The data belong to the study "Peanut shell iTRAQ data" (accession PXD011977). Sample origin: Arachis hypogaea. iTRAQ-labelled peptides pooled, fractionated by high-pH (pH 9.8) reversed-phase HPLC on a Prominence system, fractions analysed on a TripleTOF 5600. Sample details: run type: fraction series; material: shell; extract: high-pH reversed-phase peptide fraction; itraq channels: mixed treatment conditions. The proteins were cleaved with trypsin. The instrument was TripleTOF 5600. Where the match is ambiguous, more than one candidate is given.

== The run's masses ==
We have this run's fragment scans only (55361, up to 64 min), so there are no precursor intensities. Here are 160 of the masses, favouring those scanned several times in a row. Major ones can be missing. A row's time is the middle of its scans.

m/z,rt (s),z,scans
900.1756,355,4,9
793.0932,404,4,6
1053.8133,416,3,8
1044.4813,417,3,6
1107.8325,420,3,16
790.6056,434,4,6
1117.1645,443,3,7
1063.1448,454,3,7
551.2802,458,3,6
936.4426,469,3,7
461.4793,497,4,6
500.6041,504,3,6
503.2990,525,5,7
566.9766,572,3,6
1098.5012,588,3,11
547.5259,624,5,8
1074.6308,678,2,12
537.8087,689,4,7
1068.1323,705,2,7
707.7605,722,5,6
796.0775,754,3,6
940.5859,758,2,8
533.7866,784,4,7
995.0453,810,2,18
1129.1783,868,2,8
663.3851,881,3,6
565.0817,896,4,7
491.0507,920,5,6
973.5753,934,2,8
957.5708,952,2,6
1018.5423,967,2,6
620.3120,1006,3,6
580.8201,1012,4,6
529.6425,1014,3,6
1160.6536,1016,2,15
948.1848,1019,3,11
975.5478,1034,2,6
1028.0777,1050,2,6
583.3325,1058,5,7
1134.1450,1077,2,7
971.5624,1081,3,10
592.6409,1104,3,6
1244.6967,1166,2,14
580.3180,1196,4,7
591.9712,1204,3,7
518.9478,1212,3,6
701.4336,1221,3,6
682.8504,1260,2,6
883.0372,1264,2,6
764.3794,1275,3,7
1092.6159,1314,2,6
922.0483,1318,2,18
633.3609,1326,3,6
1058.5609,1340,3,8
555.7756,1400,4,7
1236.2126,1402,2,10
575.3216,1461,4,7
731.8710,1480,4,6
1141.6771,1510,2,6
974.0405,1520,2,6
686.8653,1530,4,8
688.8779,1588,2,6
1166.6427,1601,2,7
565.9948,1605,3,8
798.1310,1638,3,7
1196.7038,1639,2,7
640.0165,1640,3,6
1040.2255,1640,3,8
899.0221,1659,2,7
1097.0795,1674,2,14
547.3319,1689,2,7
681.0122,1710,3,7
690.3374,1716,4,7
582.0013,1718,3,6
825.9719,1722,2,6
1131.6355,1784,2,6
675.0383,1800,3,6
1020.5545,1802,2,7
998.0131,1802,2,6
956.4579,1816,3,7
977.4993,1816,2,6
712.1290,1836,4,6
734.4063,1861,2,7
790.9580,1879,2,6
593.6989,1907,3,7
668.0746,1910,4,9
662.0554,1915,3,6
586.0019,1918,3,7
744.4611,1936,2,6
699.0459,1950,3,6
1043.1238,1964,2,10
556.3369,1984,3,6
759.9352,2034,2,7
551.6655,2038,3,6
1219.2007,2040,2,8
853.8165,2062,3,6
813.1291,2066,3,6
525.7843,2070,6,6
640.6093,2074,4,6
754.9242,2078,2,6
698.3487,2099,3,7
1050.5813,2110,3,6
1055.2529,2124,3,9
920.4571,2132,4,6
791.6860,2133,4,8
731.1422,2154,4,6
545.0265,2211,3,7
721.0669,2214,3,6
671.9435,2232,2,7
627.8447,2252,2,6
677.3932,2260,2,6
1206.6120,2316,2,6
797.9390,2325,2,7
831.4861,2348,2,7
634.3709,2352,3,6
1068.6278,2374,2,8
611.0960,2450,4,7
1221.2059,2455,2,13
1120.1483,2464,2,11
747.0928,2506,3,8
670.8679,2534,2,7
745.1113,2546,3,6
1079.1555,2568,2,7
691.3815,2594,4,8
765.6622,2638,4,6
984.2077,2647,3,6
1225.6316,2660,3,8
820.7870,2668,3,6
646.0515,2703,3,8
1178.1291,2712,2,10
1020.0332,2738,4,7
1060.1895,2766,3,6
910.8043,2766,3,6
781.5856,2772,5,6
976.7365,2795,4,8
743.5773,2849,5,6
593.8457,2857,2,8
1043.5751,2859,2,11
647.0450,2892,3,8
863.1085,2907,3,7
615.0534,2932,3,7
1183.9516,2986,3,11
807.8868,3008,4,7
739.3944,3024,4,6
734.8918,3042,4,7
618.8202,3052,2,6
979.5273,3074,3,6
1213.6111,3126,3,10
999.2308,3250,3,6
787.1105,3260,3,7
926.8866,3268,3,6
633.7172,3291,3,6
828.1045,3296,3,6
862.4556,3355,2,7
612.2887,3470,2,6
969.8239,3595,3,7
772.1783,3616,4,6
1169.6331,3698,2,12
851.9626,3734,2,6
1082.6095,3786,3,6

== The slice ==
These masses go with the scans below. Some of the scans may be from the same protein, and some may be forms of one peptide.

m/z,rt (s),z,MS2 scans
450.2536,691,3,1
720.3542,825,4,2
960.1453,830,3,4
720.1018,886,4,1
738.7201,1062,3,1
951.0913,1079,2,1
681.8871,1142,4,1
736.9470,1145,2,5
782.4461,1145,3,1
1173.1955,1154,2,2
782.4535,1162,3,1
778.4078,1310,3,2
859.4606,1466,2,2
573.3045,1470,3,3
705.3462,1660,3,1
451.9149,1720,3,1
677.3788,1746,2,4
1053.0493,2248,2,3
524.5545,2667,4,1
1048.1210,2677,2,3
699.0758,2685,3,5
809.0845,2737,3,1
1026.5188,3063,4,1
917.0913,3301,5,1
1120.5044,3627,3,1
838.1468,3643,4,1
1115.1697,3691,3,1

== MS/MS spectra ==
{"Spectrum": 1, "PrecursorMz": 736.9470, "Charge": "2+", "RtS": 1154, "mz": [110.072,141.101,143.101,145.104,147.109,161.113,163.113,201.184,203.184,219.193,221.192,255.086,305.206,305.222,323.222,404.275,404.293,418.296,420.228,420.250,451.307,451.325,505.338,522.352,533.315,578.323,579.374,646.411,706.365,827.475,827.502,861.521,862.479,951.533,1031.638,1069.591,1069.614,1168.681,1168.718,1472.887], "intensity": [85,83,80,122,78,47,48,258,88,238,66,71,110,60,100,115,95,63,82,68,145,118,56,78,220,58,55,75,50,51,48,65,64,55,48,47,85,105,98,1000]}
Peptide: [+304.2054]-VEISFAAK[+304.2054]
ID confidence: very likely
Lower-ranked matches: none
Protein: Protein argonaute (Ahy_A07g031552, A0A445C479)
Identified fragments: {"b(1)": 404.275, "y(1)": 451.325, "a(2)": 505.338, "y(2)": 522.352, "b(2)": 533.315, "b(3)": 646.411, "y(5)": 827.502, "b(5)-H2O": 862.479, "b(6)": 951.533, "y(7)": 1069.614, "prec": 1472.887}

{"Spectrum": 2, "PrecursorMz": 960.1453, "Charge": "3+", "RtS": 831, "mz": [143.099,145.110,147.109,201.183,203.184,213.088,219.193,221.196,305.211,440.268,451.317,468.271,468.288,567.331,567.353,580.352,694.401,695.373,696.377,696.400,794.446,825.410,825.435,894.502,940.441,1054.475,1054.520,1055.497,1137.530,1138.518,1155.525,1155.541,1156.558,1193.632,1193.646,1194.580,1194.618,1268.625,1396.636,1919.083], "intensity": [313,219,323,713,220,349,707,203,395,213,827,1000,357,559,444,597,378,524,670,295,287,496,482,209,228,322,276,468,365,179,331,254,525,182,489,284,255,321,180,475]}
Peptide: [+304.2054]-YVEENDTLQSSNPDSTVNEK[+304.2054] picked at isotope +1
ID confidence: likely
Lower-ranked matches: [+304.2054]-YVEENDTLQSSN[+0.9840]PDSTVNEK[+304.2054] [long shot]; [+304.2054]-YVEENDTLQSSNPDSTVN[+0.9840]EK[+304.2054] [long shot]
Protein: Ras GTPase-activating protein-binding protein (Ahy_B01g056636, A0A445AZ83)
Identified fragments, assuming the first: {"cleaved tag": 305.211, "y(1)": 451.317, "b(1)": 468.271, "b(2)": 567.353, "y(2)": 580.352, "y(3)": 694.401, "b(3)": 696.377, "b(4)": 825.435, "y(5)": 894.502, "b(6)": 1054.520, "b(7)-H2O": 1137.530, "b(7)-NH3": 1138.518, "b(7)": 1155.541, "y(8)": 1193.632, "b(8)": 1268.625}

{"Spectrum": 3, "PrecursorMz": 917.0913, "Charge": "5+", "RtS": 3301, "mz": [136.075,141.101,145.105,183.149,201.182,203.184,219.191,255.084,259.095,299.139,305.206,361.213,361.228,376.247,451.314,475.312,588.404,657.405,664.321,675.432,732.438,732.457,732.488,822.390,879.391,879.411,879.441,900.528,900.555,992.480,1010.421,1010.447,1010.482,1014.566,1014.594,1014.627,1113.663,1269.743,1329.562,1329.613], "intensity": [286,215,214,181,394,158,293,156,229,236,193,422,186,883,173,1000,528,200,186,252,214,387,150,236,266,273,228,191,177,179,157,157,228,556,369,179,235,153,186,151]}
Peptide: [+304.2054]-AVLSGPAGGVVGYSQTLFGIETSK[+304.2054]PLIGFDMGGTSTDVSR picked at isotope +1
ID confidence: very likely
Lower-ranked matches: [+304.2054]-AVLSGPAGGVVGYSQ[+0.9840]TLFGIETSK[+304.2054]PLIGFDMGGTSTDVSR [long shot]
Protein: 5-oxoprolinase (Ahy_B10g101217, A0A444WYV4)
Identified fragments, assuming the first: {"immonium Y": 136.075, "y(3)": 361.213, "b(1)": 376.247, "b(2)": 475.312, "b(3)": 588.404, "y(6)": 664.321, "b(4)": 675.432, "b(5)": 732.457, "y(8)": 822.390, "y(9)": 879.411, "b(7)": 900.555, "y(10)": 1010.447, "b(9)": 1014.594, "b(10)": 1113.663, "b(12)": 1269.743, "y(13)": 1329.562}

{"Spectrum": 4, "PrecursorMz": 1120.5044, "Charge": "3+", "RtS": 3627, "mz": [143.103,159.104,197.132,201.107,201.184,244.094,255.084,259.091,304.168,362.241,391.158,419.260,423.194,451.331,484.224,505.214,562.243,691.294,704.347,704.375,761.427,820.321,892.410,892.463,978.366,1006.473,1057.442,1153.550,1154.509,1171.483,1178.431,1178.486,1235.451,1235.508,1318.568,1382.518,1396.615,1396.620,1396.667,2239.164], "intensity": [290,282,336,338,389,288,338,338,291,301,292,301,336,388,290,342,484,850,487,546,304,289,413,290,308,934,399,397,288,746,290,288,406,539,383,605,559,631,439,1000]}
Peptide: [+304.2054]-GGPGMGMNFQDIFSSFFGGGPM[+15.9949]EEEEER
ID confidence: very likely
Lower-ranked matches: none
Protein: DnaJ protein ERDJ3B (Ahy_B09g095314, A0A444XE94)
Identified fragments: {"y(2)": 304.168, "b(1)": 362.241, "b(2)": 419.260, "y(4)": 562.243, "y(5)": 691.294, "b(5)": 704.375, "y(6)": 820.321, "b(8)": 1006.473, "b(9)": 1153.550, "y(10)": 1178.486, "y(11)": 1235.508, "y(12)-CH4SO": 1318.568, "b(11)": 1396.620}

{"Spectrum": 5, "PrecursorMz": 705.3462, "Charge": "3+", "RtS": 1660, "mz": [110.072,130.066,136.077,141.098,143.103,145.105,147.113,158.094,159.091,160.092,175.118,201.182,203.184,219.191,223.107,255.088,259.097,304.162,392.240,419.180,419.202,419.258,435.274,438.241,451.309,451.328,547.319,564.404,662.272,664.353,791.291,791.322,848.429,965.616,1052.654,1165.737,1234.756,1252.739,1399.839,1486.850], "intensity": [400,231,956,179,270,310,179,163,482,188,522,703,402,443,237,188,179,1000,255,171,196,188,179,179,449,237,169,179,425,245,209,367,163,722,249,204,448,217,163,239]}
Peptide: [+304.2054]-SPSC[+57.0215]TC[+57.0215]EHK[+304.2054]DER
ID confidence: long shot
Lower-ranked matches: [+304.2054]-HQYDWDAATTANFLR picked at isotope +1 [long shot]; [+304.2054]-HQYDWDAATTAN[+0.9840]FLR [long shot]
Identified fragments, assuming the first: {"immonium H": 110.072, "y(1)-NH3": 158.094, "y(1)": 175.118, "y(2)": 304.162, "b(1)": 392.240, "y(3)": 419.180, "b(9)^2": 848.429}

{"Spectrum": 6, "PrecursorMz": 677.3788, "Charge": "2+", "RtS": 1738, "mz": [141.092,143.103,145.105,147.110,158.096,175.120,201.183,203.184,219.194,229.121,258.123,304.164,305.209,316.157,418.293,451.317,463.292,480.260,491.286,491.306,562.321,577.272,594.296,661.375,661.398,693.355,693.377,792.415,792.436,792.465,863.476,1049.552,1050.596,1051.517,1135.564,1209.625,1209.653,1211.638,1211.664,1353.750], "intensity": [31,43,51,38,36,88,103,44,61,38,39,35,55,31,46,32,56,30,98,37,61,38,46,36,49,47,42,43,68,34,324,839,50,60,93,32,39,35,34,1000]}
Peptide: [+304.2054]-WAVVNFSAR
ID confidence: near certain
Lower-ranked matches: none
Protein: Protein argonaute (Ahy_A07g031552, A0A445C479)
Identified fragments: {"y(1)-NH3": 158.096, "y(1)": 175.120, "y(3)-NH3": 316.157, "a(1)": 463.292, "y(4)": 480.260, "b(1)": 491.286, "b(2)": 562.321, "y(5)-NH3": 577.272, "y(5)": 594.296, "b(3)": 661.398, "y(6)": 693.377, "y(7)": 792.436, "y(8)": 863.476}

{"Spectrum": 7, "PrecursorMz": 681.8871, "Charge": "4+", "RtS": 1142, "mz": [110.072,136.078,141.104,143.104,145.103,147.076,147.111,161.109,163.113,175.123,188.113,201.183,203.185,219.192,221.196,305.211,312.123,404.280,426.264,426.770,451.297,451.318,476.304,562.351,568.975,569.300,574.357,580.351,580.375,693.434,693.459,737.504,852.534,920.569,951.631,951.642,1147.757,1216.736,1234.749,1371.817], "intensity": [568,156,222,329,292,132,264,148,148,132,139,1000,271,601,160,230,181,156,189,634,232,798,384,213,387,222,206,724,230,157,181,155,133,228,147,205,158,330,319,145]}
Peptide: [+304.2054]-K[+304.2054]DVPVSHSMDVGGLLEK[+304.2054] picked at isotope +1
ID confidence: near certain
Lower-ranked matches: none
Protein: SAP domain-containing protein (Ahy_A10g050154, A0A445B8P8)
Identified fragments: {"immonium H": 110.072, "cleaved tag": 305.211, "b(2)^2": 426.770, "y(1)": 451.318, "b(3)^2": 476.304, "y(2)-H2O": 562.351, "b(10)^3": 568.975, "b(5)^2": 574.357, "y(2)": 580.351, "y(3)": 693.434, "b(1)": 737.504, "b(2)": 852.534, "y(6)": 920.569, "b(6)-H2O": 1216.736, "b(6)": 1234.749, "b(7)": 1371.817}

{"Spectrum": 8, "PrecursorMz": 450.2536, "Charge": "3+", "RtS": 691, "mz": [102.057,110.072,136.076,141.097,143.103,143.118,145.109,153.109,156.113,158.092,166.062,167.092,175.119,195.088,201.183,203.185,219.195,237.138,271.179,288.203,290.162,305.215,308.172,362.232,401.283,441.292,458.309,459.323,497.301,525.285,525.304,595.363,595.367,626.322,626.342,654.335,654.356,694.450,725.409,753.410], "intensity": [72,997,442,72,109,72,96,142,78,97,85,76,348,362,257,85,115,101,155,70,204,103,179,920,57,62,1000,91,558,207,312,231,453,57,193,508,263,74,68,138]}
Peptide: [+304.2054]-GYVAHDRAR
ID confidence: very likely
Lower-ranked matches: none
Protein: Peptidase M41 FtsH extracellular domain-containing protein (Ahy_B03g068362, A0A445A9J6)
Identified fragments: {"immonium H": 110.072, "immonium Y": 136.076, "y(1)-NH3": 158.092, "y(1)": 175.119, "cleaved tag": 305.215, "internal VAH": 308.172, "b(1)": 362.232, "a(2)": 497.301, "b(2)": 525.304, "y(5)": 654.335}

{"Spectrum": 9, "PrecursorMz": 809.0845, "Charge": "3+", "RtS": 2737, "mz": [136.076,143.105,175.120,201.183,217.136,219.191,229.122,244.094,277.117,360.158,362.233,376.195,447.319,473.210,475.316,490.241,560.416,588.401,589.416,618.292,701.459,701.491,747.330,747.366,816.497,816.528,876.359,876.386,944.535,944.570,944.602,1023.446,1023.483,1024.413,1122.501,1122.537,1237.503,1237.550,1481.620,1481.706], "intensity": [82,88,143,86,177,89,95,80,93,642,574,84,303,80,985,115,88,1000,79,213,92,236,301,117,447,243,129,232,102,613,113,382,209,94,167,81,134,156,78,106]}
Peptide: [+304.2054]-GIIIDQPFDVFEEQNSNR
ID confidence: near certain
Lower-ranked matches: none
Protein: Protein argonaute (Ahy_A07g031552, A0A445C479)
Identified fragments: {"y(1)": 175.120, "internal DQ": 244.094, "internal FE": 277.117, "b(1)": 362.233, "y(3)": 376.195, "a(2)": 447.319, "y(4)-NH3": 473.210, "b(2)": 475.316, "y(4)": 490.241, "a(3)": 560.416, "b(3)": 588.401, "y(5)": 618.292, "b(4)": 701.491, "y(6)": 747.330, "b(5)": 816.528, "y(7)": 876.386, "b(6)": 944.570, "y(8)": 1023.446, "y(17)-H2O^2": 1023.483, "y(9)": 1122.501, "y(10)": 1237.550}

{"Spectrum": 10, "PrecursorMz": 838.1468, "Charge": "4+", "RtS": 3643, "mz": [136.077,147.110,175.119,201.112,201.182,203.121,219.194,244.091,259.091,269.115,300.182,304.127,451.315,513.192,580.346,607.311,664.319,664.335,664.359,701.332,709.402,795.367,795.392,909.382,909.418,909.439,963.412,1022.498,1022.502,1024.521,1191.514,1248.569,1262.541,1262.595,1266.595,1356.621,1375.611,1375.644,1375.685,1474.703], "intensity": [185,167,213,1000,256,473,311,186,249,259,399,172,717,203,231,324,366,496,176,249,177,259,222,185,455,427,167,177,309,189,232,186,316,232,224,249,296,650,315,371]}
Peptide: [+304.2054]-GGGMGMNIQDIFSSFFGGGSMEEEEK[+304.2054]
ID confidence: very likely
Lower-ranked matches: none
Protein: a variant or close relative of DnaJ protein ERDJ3B (Ahy_B09g095314, A0A444XE94)
Identified fragments: {"y(1)": 451.315, "b(4)": 607.311, "b(5)": 664.335, "y(3)": 709.402, "b(6)": 795.367, "b(7)": 909.418, "b(8)": 1022.502, "b(10)-NH3": 1248.569, "y(10)": 1356.621}

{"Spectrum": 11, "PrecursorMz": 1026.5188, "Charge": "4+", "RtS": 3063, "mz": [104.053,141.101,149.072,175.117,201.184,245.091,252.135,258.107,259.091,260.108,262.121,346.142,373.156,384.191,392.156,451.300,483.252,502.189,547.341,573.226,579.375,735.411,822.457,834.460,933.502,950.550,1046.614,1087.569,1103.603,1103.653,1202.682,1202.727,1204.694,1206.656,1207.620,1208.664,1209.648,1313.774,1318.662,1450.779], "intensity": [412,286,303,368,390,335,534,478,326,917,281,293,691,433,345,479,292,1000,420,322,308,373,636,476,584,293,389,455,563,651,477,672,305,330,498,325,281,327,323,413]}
Peptide: [+42.0106]-AMQEASPATAPSAQVVGNAFVEQYYHILHQSPNLVHR
ID confidence: toss-up
Lower-ranked matches: none
Protein: Ras GTPase-activating protein-binding protein (Ahy_B01g056636, A0A445AZ83), if the peptide is right
Identified fragments: {"immonium M": 104.053, "y(1)": 175.117, "b(2)": 245.091, "b(3)": 373.156, "internal PSAQV": 483.252, "b(4)": 502.189, "b(5)": 573.226, "y(6)": 735.411, "y(7)": 822.457, "y(8)-NH3": 933.502, "y(9)": 1087.569, "y(12)": 1450.779}

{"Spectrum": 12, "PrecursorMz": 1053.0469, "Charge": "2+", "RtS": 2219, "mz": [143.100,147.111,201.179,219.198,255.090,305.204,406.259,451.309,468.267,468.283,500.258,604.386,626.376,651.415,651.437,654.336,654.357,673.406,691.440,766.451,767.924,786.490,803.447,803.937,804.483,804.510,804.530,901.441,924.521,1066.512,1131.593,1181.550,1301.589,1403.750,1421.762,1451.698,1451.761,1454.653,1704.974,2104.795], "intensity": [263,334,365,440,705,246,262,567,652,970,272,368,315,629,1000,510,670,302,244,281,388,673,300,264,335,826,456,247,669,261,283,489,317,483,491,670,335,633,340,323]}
Peptide: [+304.2054]-YWPWEDGTN[+0.9840]SLK[+304.2054]
ID confidence: near certain
Lower-ranked matches: none
Protein: Xylose isomerase (Ahy_B03g064806, A0A445A0D9)
Identified fragments: {"b(1)": 468.283, "y(3)": 651.437, "b(2)": 654.357, "y(4)": 766.451, "y(6)": 924.521, "b(5)": 1066.512, "b(6)": 1181.550, "y(10)": 1451.761, "b(9)": 1454.653}

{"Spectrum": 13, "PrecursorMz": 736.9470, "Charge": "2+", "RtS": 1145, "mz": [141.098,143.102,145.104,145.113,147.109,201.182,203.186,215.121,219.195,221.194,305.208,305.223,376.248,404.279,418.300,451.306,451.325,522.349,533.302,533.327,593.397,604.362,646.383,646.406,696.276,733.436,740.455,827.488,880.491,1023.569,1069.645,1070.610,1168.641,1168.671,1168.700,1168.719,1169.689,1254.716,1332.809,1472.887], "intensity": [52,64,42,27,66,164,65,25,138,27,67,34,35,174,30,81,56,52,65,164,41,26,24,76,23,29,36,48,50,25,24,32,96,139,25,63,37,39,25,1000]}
The same precursor as scan 1 and at about the same time. Shared peaks include that scan's b(1), b(2), b(3), y(1), y(2) and y(5).
Peptide: [+304.2054]-VEISFAAK[+304.2054]
ID confidence: near certain
Lower-ranked matches: none
Protein: Protein argonaute (Ahy_A07g031552, A0A445C479)
Identified fragments: {"b(1)": 404.279, "y(1)": 451.325, "y(2)": 522.349, "b(2)": 533.327, "y(3)": 593.397, "b(3)": 646.406, "b(4)": 733.436, "y(4)": 740.455, "y(5)": 827.488, "b(5)": 880.491, "prec": 1472.887}

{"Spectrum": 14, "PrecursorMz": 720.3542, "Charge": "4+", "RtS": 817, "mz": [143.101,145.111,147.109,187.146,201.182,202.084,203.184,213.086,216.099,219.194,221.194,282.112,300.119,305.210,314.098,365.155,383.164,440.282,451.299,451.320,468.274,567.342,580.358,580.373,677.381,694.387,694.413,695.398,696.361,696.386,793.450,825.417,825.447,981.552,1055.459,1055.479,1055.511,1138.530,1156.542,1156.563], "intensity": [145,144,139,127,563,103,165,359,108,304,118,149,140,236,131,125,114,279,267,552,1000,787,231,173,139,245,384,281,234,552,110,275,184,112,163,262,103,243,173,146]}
Peptide: [+304.2054]-YVEEN[+0.9840]DTLQSSNPDSTVNEK[+304.2054]
ID confidence: very likely
Lower-ranked matches: none
Protein: Ras GTPase-activating protein-binding protein (Ahy_B01g056636, A0A445AZ83)
Identified fragments: {"internal SN": 202.084, "internal PD": 213.086, "internal QS": 216.099, "internal PDS": 300.119, "cleaved tag": 305.210, "a(1)": 440.282, "y(1)": 451.320, "b(1)": 468.274, "b(2)": 567.342, "y(2)": 580.358, "y(3)-NH3": 677.381, "y(3)": 694.413, "b(3)": 696.386, "b(4)": 825.417, "y(6)": 981.552, "b(6)": 1055.479, "b(7)-H2O": 1138.530, "b(7)": 1156.542}

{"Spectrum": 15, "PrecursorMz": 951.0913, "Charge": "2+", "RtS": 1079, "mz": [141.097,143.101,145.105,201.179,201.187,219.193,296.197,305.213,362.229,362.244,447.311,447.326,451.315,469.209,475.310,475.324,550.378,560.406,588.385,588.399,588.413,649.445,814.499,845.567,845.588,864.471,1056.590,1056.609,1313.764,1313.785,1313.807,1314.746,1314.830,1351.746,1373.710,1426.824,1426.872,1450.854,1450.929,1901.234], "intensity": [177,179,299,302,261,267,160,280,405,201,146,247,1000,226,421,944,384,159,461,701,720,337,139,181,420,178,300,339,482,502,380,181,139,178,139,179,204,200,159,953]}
Peptide: [+304.2054]-GILPENQPVVVK[+304.2054]
ID confidence: near certain
Lower-ranked matches: none
Protein: Large ribosomal subunit protein uL15/eL18 domain-containing protein (Ahy_A01g002181, A0A445EQG0)
Identified fragments: {"internal PVV": 296.197, "cleaved tag": 305.213, "b(1)": 362.229, "a(2)": 447.326, "y(1)": 451.315, "b(2)": 475.324, "y(2)": 550.378, "a(3)": 560.406, "b(3)": 588.399, "y(3)": 649.445, "b(5)": 814.499, "y(5)": 845.567, "b(7)": 1056.590, "y(9)": 1313.764, "y(10)": 1426.872, "b(11)": 1450.854}

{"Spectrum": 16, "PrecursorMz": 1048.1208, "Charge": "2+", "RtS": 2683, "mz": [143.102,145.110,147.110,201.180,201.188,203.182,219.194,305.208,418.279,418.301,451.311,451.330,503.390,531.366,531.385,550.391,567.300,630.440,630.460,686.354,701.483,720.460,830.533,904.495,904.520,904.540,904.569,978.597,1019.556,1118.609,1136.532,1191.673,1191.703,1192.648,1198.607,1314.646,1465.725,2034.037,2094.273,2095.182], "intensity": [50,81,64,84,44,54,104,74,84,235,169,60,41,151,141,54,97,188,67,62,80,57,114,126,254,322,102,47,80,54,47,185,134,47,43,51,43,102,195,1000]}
Peptide: [+304.2054]-LLVAEFVDPQEVK[+304.2054]
ID confidence: near certain
Lower-ranked matches: none
Protein: SAP domain-containing protein (Ahy_A10g050154, A0A445B8P8)
Identified fragments: {"b(1)": 418.301, "y(1)": 451.311, "a(2)": 503.390, "b(2)": 531.385, "y(2)": 550.391, "b(3)": 630.440, "b(4)": 701.483, "b(5)": 830.533, "y(5)": 904.540, "y(6)": 1019.556, "b(8)": 1191.703}

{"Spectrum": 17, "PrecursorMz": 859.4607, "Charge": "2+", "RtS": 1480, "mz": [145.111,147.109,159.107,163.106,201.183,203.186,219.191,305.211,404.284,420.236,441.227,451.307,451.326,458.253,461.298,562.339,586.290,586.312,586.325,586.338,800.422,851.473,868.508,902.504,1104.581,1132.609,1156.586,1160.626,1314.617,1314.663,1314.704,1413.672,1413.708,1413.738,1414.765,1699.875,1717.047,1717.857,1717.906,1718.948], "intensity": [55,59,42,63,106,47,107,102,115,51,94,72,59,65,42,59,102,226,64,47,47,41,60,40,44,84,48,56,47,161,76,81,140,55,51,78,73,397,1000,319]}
Peptide: [+304.2054]-VGTNLEVDGAPWR
ID confidence: very likely
Lower-ranked matches: none
Protein: Elongation factor P (Ahy_B04g071471, A0A444ZKS3)
Identified fragments: {"b(1)": 404.284, "y(3)-NH3": 441.227, "y(3)": 458.253, "b(2)": 461.298, "b(3)": 562.339, "y(5)": 586.312, "b(8)": 1132.609, "y(10)": 1156.586, "y(12)": 1314.663}

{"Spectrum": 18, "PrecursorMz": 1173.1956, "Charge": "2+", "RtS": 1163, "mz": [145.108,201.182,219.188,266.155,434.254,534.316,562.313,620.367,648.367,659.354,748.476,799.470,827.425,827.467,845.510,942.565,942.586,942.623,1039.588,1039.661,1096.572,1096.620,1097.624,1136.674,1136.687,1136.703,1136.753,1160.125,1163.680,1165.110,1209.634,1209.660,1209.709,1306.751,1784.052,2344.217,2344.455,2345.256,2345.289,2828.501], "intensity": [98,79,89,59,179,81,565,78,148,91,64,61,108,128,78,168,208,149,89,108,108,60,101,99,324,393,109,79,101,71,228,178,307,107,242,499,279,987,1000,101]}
Peptide: [+304.2054]-EQPPAPATLPPPPPLSK[+304.2054]
ID confidence: near certain
Lower-ranked matches: none
Protein: SAP domain-containing protein (Ahy_A10g050154, A0A445B8P8)
Identified fragments: {"b(1)": 434.254, "a(2)": 534.316, "b(2)": 562.313, "b(3)": 659.354, "y(4)": 748.476, "b(5)": 827.467, "y(6)": 942.586, "y(7)": 1039.661, "y(8)": 1136.703, "b(9)": 1209.660, "b(10)": 1306.751, "y(15)": 1784.052}

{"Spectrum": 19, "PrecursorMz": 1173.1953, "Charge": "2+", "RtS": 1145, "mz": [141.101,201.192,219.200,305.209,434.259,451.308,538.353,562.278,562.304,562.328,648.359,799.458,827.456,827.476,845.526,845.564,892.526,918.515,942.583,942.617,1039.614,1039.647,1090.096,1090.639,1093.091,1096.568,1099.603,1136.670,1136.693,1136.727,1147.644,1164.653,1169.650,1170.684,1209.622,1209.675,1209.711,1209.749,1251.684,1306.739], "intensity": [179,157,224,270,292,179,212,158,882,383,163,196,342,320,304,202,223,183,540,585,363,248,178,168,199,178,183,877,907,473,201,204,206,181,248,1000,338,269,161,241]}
The same precursor as scan 18 and at about the same time. Recurring here: scan 18's b(1), b(2), b(5), b(9), b(10), y(6), y(7) and y(8).
Peptide: [+304.2054]-EQPPAPATLPPPPPLSK[+304.2054]
ID confidence: near certain
Lower-ranked matches: none
Protein: SAP domain-containing protein (Ahy_A10g050154, A0A445B8P8)
Identified fragments: {"cleaved tag": 305.209, "b(1)": 434.259, "y(2)": 538.353, "b(2)": 562.304, "a(5)": 799.458, "b(5)": 827.456, "y(5)": 845.526, "y(15)^2": 892.526, "y(6)": 942.583, "y(7)": 1039.647, "y(8)": 1136.693, "prec-NH3^2": 1164.653, "b(9)": 1209.675, "b(10)": 1306.739}

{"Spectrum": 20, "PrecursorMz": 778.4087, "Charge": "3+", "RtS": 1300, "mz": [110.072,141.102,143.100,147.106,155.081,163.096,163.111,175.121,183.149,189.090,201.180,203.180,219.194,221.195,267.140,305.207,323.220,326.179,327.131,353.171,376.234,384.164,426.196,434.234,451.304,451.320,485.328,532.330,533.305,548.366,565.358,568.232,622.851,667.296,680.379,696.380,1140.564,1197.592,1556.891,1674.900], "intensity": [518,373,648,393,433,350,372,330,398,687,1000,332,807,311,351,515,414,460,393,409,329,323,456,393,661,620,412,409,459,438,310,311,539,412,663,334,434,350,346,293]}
Peptide: FFQPGSPDNVPPGTVIDNK[+304.2054]
ID confidence: toss-up
Lower-ranked matches: none
Protein: Protein argonaute (Ahy_A07g031552, A0A445C479), if the peptide is right
Identified fragments: {"y(1)": 451.320, "y(2)": 565.358, "y(9)^2": 622.851, "y(3)": 680.379}

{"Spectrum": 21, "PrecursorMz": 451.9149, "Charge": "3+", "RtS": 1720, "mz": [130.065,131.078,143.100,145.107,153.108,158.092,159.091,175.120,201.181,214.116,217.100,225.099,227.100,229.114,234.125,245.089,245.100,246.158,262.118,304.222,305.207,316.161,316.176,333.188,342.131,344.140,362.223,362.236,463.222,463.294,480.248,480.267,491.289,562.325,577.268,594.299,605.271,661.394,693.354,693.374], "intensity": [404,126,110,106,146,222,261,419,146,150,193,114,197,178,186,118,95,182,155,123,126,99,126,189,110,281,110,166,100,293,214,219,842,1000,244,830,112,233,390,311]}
Same neutral mass as scan 6, in a different charge state and at about the same time. The peaks in common include scan 6's b(1), b(2), b(3), y(1), y(4), y(5) and y(6).
Peptide: [+304.2054]-WAVVNFSAR
ID confidence: near certain
Lower-ranked matches: none
Protein: Protein argonaute (Ahy_A07g031552, A0A445C479)
Identified fragments: {"y(1)-NH3": 158.092, "immonium W": 159.091, "y(1)": 175.120, "internal VN": 214.116, "internal NF-CO": 234.125, "y(2)": 246.158, "internal NF": 262.118, "y(3)-NH3": 316.161, "y(3)": 333.188, "y(4)-NH3": 463.222, "a(1)": 463.294, "y(4)": 480.248, "b(1)": 491.289, "b(2)": 562.325, "y(5)-NH3": 577.268, "y(5)": 594.299, "b(3)": 661.394, "y(6)": 693.374}

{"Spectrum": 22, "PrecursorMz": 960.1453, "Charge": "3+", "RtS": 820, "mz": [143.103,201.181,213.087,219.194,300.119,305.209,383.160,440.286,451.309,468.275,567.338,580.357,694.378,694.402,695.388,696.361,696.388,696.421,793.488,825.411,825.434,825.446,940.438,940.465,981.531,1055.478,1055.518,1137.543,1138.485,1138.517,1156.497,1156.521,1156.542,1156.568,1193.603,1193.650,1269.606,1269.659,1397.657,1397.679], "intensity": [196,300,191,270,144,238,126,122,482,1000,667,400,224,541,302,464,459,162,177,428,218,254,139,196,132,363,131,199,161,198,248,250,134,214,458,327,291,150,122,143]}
Same neutral mass as scan 14, at another charge and at about the same time. The peaks in common include that scan's b(2), b(3), b(4), b(6), b(7), y(1), y(2) and y(3).
Peptide: [+304.2054]-YVEEN[+0.9840]DTLQSSNPDSTVNEK[+304.2054]
ID confidence: near certain
Lower-ranked matches: none
Protein: Ras GTPase-activating protein-binding protein (Ahy_B01g056636, A0A445AZ83)
Identified fragments: {"internal PD": 213.087, "internal PDS": 300.119, "cleaved tag": 305.209, "a(1)": 440.286, "y(1)": 451.309, "b(1)": 468.275, "b(2)": 567.338, "y(2)": 580.357, "y(3)": 694.402, "b(3)": 696.388, "b(4)": 825.434, "b(5)": 940.465, "b(6)": 1055.478, "b(7)-H2O": 1138.517, "b(7)": 1156.521, "y(18)^2": 1156.542, "y(8)": 1193.650, "b(8)": 1269.606, "b(9)": 1397.679}

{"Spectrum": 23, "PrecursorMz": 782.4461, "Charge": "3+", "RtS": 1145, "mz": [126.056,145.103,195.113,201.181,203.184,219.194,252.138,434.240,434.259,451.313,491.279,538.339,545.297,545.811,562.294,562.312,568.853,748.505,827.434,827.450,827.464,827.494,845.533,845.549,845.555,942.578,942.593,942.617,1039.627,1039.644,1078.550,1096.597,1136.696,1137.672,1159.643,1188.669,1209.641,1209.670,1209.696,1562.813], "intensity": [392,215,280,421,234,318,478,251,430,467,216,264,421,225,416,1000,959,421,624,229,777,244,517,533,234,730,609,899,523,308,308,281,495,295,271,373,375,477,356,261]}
Same neutral mass as scan 19, in a different charge state and at about the same time. Recurring here: scan 19's b(1), b(2), b(5), b(9), y(5), y(6), y(7) and y(8).
Peptide: [+304.2054]-EQPPAPATLPPPPPLSK[+304.2054]
ID confidence: near certain
Lower-ranked matches: none
Protein: SAP domain-containing protein (Ahy_A10g050154, A0A445B8P8)
Identified fragments: {"internal PPAPA": 434.240, "b(1)": 434.259, "y(1)": 451.313, "b(2)-NH3": 545.297, "b(2)": 562.312, "y(8)^2": 568.853, "b(5)": 827.450, "y(5)": 845.533, "y(6)": 942.593, "y(7)": 1039.644, "b(8)": 1096.597, "y(8)": 1136.696, "b(9)": 1209.670}

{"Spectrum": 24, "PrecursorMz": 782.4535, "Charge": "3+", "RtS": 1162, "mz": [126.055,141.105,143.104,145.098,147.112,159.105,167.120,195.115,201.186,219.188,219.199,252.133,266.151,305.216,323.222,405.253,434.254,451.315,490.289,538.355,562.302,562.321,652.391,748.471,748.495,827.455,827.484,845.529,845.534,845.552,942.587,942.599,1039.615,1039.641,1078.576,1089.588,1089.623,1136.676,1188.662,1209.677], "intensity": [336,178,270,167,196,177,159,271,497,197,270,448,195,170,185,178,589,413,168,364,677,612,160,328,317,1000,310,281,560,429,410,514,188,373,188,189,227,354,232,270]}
Same precursor as scan 23 and at about the same time. The peaks in common include that scan's b(2), b(5), b(9), y(1), y(5), y(6), y(7) and y(8).
Peptide: [+304.2054]-EQPPAPATLPPPPPLSK[+304.2054]
ID confidence: near certain
Lower-ranked matches: none
Protein: SAP domain-containing protein (Ahy_A10g050154, A0A445B8P8)
Identified fragments: {"internal PPA": 266.151, "b(1)": 434.254, "y(1)": 451.315, "y(2)": 538.355, "b(2)": 562.321, "y(4)": 748.495, "b(5)": 827.455, "y(5)": 845.534, "y(6)": 942.587, "y(7)": 1039.641, "b(8)-H2O": 1078.576, "y(8)": 1136.676, "b(9)": 1209.677}

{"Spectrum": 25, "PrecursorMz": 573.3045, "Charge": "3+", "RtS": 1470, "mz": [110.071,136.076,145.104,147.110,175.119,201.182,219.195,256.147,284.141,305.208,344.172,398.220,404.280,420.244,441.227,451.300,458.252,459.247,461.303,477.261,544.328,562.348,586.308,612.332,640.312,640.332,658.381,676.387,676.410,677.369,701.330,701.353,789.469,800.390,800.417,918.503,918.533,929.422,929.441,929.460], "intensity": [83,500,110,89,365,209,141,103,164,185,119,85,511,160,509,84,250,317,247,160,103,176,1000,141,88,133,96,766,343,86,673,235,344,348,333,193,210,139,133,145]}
The same neutral mass as scan 17, at another charge and at about the same time. Shared peaks include that scan's b(1), b(2), b(3), y(3) and y(5).
Peptide: [+304.2054]-VGTNLEVDGAPWR
ID confidence: near certain
Lower-ranked matches: none
Protein: Elongation factor P (Ahy_B04g071471, A0A444ZKS3)
Identified fragments: {"y(1)": 175.119, "internal PW": 284.141, "y(2)-NH3": 344.172, "b(1)": 404.280, "y(3)-NH3": 441.227, "y(3)": 458.252, "b(2)": 461.303, "b(3)": 562.348, "y(5)": 586.308, "b(4)-H2O": 658.381, "b(4)": 676.387, "y(6)": 701.330, "b(5)": 789.469, "y(7)": 800.417, "b(6)": 918.533, "y(8)": 929.441}

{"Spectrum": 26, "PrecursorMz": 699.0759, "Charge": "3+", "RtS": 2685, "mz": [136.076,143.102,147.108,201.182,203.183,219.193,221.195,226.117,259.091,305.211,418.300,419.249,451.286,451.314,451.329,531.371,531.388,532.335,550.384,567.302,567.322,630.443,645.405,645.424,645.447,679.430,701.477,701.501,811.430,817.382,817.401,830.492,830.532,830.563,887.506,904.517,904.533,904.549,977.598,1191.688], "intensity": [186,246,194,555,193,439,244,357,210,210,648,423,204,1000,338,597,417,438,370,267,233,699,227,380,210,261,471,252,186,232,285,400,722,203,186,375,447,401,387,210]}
Same neutral mass as scan 16, in a different charge state and at about the same time. Recurring here: scan 16's b(2), b(3), b(4), b(5), b(8), y(1), y(2) and y(5).
Peptide: [+304.2054]-LLVAEFVDPQEVK[+304.2054]
ID confidence: near certain
Lower-ranked matches: none
Protein: SAP domain-containing protein (Ahy_A10g050154, A0A445B8P8)
Identified fragments: {"internal PQ": 226.117, "cleaved tag": 305.211, "b(1)": 418.300, "y(1)": 451.314, "b(2)": 531.388, "y(2)": 550.384, "b(3)": 630.443, "y(3)": 679.430, "b(4)": 701.477, "b(5)": 830.532, "y(5)-NH3": 887.506, "y(5)": 904.533, "b(6)": 977.598, "b(8)": 1191.688}

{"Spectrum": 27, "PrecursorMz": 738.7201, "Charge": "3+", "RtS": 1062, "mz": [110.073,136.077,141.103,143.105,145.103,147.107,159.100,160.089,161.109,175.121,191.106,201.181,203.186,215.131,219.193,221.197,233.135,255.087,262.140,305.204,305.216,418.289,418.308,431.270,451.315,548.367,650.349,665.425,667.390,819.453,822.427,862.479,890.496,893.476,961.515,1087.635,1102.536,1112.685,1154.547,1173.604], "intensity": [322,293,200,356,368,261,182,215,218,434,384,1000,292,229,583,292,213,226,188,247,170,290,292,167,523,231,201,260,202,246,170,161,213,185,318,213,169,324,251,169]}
Peptide: [+304.2054]-SQEIGAAVSSSATATTSSVR
ID confidence: very likely
Lower-ranked matches: none
Protein: BSD domain-containing protein (Ahy_B05g076862, A0A444Z417)
Identified fragments: {"y(1)": 175.121, "cleaved tag": 305.216, "y(6)": 650.349, "b(5)": 819.453, "y(8)": 822.427, "b(6)": 890.496, "y(9)": 893.476, "b(7)": 961.515, "y(12)": 1154.547}

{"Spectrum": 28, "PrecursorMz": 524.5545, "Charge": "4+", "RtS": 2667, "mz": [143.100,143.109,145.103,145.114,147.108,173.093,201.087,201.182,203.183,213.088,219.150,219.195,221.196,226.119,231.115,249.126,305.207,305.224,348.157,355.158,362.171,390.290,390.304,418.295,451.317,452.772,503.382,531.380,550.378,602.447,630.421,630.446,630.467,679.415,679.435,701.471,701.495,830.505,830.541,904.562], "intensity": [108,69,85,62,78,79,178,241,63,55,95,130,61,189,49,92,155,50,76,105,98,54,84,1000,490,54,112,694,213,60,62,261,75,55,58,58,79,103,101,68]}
The same neutral mass as scan 26, at another charge and at about the same time. Recurring here: scan 26's b(1), b(2), b(3), y(1), y(2) and y(3).
Peptide: [+304.2054]-LLVAEFVDPQEVK[+304.2054]
ID confidence: near certain
Lower-ranked matches: none
Protein: SAP domain-containing protein (Ahy_A10g050154, A0A445B8P8)
Identified fragments: {"internal AE-CO": 173.093, "internal AE": 201.087, "internal DP": 213.088, "internal PQ": 226.119, "internal AEF": 348.157, "internal PQE": 355.158, "internal FVD": 362.171, "a(1)": 390.304, "b(1)": 418.295, "y(1)": 451.317, "y(5)^2": 452.772, "a(2)": 503.382, "b(2)": 531.380, "y(2)": 550.378, "a(3)": 602.447, "b(3)": 630.446, "y(3)": 679.435}

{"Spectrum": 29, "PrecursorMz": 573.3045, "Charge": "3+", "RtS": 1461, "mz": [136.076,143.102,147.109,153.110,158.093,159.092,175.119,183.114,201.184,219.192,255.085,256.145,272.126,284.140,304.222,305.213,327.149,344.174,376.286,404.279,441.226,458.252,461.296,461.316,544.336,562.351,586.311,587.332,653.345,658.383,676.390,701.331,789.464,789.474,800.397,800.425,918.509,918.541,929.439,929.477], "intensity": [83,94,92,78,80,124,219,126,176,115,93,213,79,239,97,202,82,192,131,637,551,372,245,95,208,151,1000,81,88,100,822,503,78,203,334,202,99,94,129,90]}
Same precursor as scan 25 and at about the same time. The peaks in common include scan 25's b(3), b(4), b(5), y(1), y(3), y(5), y(6) and y(8).
Peptide: [+304.2054]-VGTNLEVDGAPWR
ID confidence: near certain
Lower-ranked matches: none
Protein: Elongation factor P (Ahy_B04g071471, A0A444ZKS3)
Identified fragments: {"y(1)-NH3": 158.093, "immonium W": 159.092, "y(1)": 175.119, "internal PW-CO": 256.145, "internal PW": 284.140, "cleaved tag": 305.213, "y(2)-NH3": 344.174, "a(1)": 376.286, "b(1)": 404.279, "y(3)-NH3": 441.226, "y(3)": 458.252, "b(2)": 461.296, "b(3)-H2O": 544.336, "b(3)": 562.351, "y(5)": 586.311, "b(4)-H2O": 658.383, "b(4)": 676.390, "y(6)": 701.331, "b(5)": 789.474, "y(7)": 800.397, "b(6)": 918.509, "y(8)": 929.439}

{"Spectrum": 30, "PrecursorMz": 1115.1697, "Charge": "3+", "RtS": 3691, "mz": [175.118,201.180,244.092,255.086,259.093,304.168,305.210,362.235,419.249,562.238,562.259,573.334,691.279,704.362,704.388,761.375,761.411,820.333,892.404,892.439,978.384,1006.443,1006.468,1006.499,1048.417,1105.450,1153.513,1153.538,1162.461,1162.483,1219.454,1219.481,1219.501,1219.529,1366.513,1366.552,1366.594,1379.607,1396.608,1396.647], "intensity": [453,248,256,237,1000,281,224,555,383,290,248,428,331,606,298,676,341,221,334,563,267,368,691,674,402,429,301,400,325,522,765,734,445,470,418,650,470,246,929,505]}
Relative to scan 4, the neutral mass is about 16.00 Da lighter. Recurring here: scan 4's b(1), b(5), b(8), b(9), b(11), y(4), y(5) and y(6). Shifted by that mass: that scan's y(10) to 1162.461, y(11) to 1219.481.
Peptide: [+304.2054]-GGPGMGMNFQDIFSSFFGGGPMEEEEER
ID confidence: near certain
Lower-ranked matches: none
Protein: DnaJ protein ERDJ3B (Ahy_B09g095314, A0A444XE94)
Identified fragments: {"y(1)": 175.118, "internal QD": 244.092, "internal EE": 259.093, "cleaved tag": 305.210, "b(1)": 362.235, "b(2)": 419.249, "y(4)": 562.238, "b(4)": 573.334, "y(5)": 691.279, "b(5)": 704.362, "y(6)": 820.333, "b(7)": 892.439, "b(8)": 1006.468, "y(8)": 1048.417, "y(9)": 1105.450, "b(9)": 1153.538, "y(10)": 1162.461, "y(11)": 1219.481, "y(12)": 1366.552, "b(11)-NH3": 1379.607, "b(11)": 1396.647}

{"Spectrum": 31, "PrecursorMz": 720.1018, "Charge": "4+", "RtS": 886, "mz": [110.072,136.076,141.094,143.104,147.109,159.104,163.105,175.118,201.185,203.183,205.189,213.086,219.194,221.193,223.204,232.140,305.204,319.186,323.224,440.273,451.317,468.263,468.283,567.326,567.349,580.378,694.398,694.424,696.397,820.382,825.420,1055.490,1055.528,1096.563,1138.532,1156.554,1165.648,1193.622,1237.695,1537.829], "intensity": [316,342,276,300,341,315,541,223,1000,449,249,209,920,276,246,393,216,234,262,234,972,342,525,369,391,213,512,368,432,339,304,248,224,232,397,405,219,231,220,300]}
Relative to scan 14, this peptide measures about 1.01 Da lighter. Recurring here: that scan's b(1), b(2), b(3), b(4), y(1) and y(3).
Peptide: [+304.2054]-YVEENDTLQSSNPDSTVNEK[+304.2054]
ID confidence: very likely
Lower-ranked matches: none
Protein: Ras GTPase-activating protein-binding protein (Ahy_B01g056636, A0A445AZ83)
Identified fragments: {"immonium Y": 136.076, "a(1)": 440.273, "y(1)": 451.317, "b(1)": 468.283, "b(2)": 567.349, "y(3)": 694.398, "b(3)": 696.397, "b(4)": 825.420, "y(7)": 1096.563, "b(7)-NH3": 1138.532, "y(8)": 1193.622}

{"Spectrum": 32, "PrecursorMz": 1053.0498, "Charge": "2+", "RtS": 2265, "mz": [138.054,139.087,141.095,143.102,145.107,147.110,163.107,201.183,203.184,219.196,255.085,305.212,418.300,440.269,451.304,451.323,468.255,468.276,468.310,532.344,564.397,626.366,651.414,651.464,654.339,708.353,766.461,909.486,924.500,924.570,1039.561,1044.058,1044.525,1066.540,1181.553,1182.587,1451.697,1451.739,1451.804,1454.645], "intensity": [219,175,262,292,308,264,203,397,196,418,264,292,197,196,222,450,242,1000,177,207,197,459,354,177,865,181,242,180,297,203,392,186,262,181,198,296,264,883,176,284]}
The same precursor as scan 12. The peaks in common include that scan's b(1), b(6), b(9), y(4) and y(10).
Peptide: [+304.2054]-YWPWEDGTN[+0.9840]SLK[+304.2054]
ID confidence: near certain
Lower-ranked matches: none
Protein: Xylose isomerase (Ahy_B03g064806, A0A445A0D9)
Identified fragments: {"cleaved tag": 305.212, "y(1)": 451.323, "b(1)": 468.276, "y(2)": 564.397, "a(2)": 626.366, "y(4)": 766.461, "y(7)": 1039.561, "prec-H2O^2": 1044.058, "prec-NH3^2": 1044.525, "b(5)": 1066.540, "b(6)": 1181.553, "y(10)": 1451.739, "b(9)": 1454.645}

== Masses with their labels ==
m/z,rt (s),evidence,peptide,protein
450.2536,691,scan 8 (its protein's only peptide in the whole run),[+304.2054]-GYVAHDRAR,Peptidase M41 FtsH extracellular domain-containing protein (A0A445A9J6) (rests on one peptide)
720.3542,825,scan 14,[+304.2054]-YVEEN[+0.9840]DTLQSSNPDSTVNEK[+304.2054],Ras GTPase-activating protein-binding protein (A0A445AZ83)
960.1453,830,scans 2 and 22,[+304.2054]-YVEEN[+0.9840]DTLQSSNPDSTVNEK[+304.2054],Ras GTPase-activating protein-binding protein (A0A445AZ83)
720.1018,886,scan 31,[+304.2054]-YVEENDTLQSSNPDSTVNEK[+304.2054],Ras GTPase-activating protein-binding protein (A0A445AZ83)
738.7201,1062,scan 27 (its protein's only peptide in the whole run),[+304.2054]-SQEIGAAVSSSATATTSSVR,BSD domain-containing protein (A0A444Z417) (rests on one peptide)
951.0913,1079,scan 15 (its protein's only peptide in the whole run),[+304.2054]-GILPENQPVVVK[+304.2054],Large ribosomal subunit protein uL15/eL18 domain-containing protein (A0A445EQG0) (rests on one peptide)
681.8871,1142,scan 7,[+304.2054]-K[+304.2054]DVPVSHSMDVGGLLEK[+304.2054] picked at isotope +1,SAP domain-containing protein (A0A445B8P8)
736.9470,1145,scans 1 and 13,[+304.2054]-VEISFAAK[+304.2054],Protein argonaute (A0A445C479)
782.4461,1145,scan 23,[+304.2054]-EQPPAPATLPPPPPLSK[+304.2054],SAP domain-containing protein (A0A445B8P8)
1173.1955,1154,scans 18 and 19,[+304.2054]-EQPPAPATLPPPPPLSK[+304.2054],SAP domain-containing protein (A0A445B8P8)
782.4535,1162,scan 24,[+304.2054]-EQPPAPATLPPPPPLSK[+304.2054],SAP domain-containing protein (A0A445B8P8)
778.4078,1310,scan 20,FFQPGSPDNVPPGTVIDNK[+304.2054] (uncertain),"Protein argonaute (A0A445C479), if the peptide is right"
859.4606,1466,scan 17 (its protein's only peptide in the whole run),[+304.2054]-VGTNLEVDGAPWR,Elongation factor P (A0A444ZKS3) (rests on one peptide)
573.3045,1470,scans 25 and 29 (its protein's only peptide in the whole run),[+304.2054]-VGTNLEVDGAPWR,Elongation factor P (A0A444ZKS3) (rests on one peptide)
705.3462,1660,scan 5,[+304.2054]-SPSC[+57.0215]TC[+57.0215]EHK[+304.2054]DER (only a guess),-
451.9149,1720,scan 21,[+304.2054]-WAVVNFSAR,Protein argonaute (A0A445C479)
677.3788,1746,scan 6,[+304.2054]-WAVVNFSAR,Protein argonaute (A0A445C479)
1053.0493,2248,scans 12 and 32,[+304.2054]-YWPWEDGTN[+0.9840]SLK[+304.2054],Xylose isomerase (A0A445A0D9)
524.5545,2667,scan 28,[+304.2054]-LLVAEFVDPQEVK[+304.2054],SAP domain-containing protein (A0A445B8P8)
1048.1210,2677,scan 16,[+304.2054]-LLVAEFVDPQEVK[+304.2054],SAP domain-containing protein (A0A445B8P8)
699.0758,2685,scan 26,[+304.2054]-LLVAEFVDPQEVK[+304.2054],SAP domain-containing protein (A0A445B8P8)
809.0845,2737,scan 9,[+304.2054]-GIIIDQPFDVFEEQNSNR,Protein argonaute (A0A445C479)
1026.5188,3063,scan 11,[+42.0106]-AMQEASPATAPSAQVVGNAFVEQYYHILHQSPNLVHR (uncertain),"Ras GTPase-activating protein-binding protein (A0A445AZ83), if the peptide is right"
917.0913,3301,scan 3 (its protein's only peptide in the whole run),[+304.2054]-AVLSGPAGGVVGYSQTLFGIETSK[+304.2054]PLIGFDMGGTSTDVSR picked at isotope +1,5-oxoprolinase (A0A444WYV4) (rests on one peptide)
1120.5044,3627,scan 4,[+304.2054]-GGPGMGMNFQDIFSSFFGGGPM[+15.9949]EEEEER,DnaJ protein ERDJ3B (A0A444XE94)
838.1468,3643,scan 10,[+304.2054]-GGGMGMNIQDIFSSFFGGGSMEEEEK[+304.2054],a variant or close relative of DnaJ protein ERDJ3B (A0A444XE94)
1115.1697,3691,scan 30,[+304.2054]-GGPGMGMNFQDIFSSFFGGGPMEEEEER,DnaJ protein ERDJ3B (A0A444XE94)

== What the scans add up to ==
- Scans 1, 6, 9, 13 and 21: 3 peptides of Protein argonaute (Ahy_A07g031552, A0A445C479). These scans cover residues 181-188, 496-504 and 522-539 of its 911 residues. Scan 20 may belong here too.
- Scans 4, 10 and 30: 2 peptides of DnaJ protein ERDJ3B (Ahy_B09g095314, A0A444XE94) or of its close relatives.
- Scans 7, 16, 18, 19, 23, 24, 26 and 28: 3 peptides of SAP domain-containing protein (Ahy_A10g050154, A0A445B8P8). These scans cover residues 333-349, 601-613 and 653-669 of its 731 residues.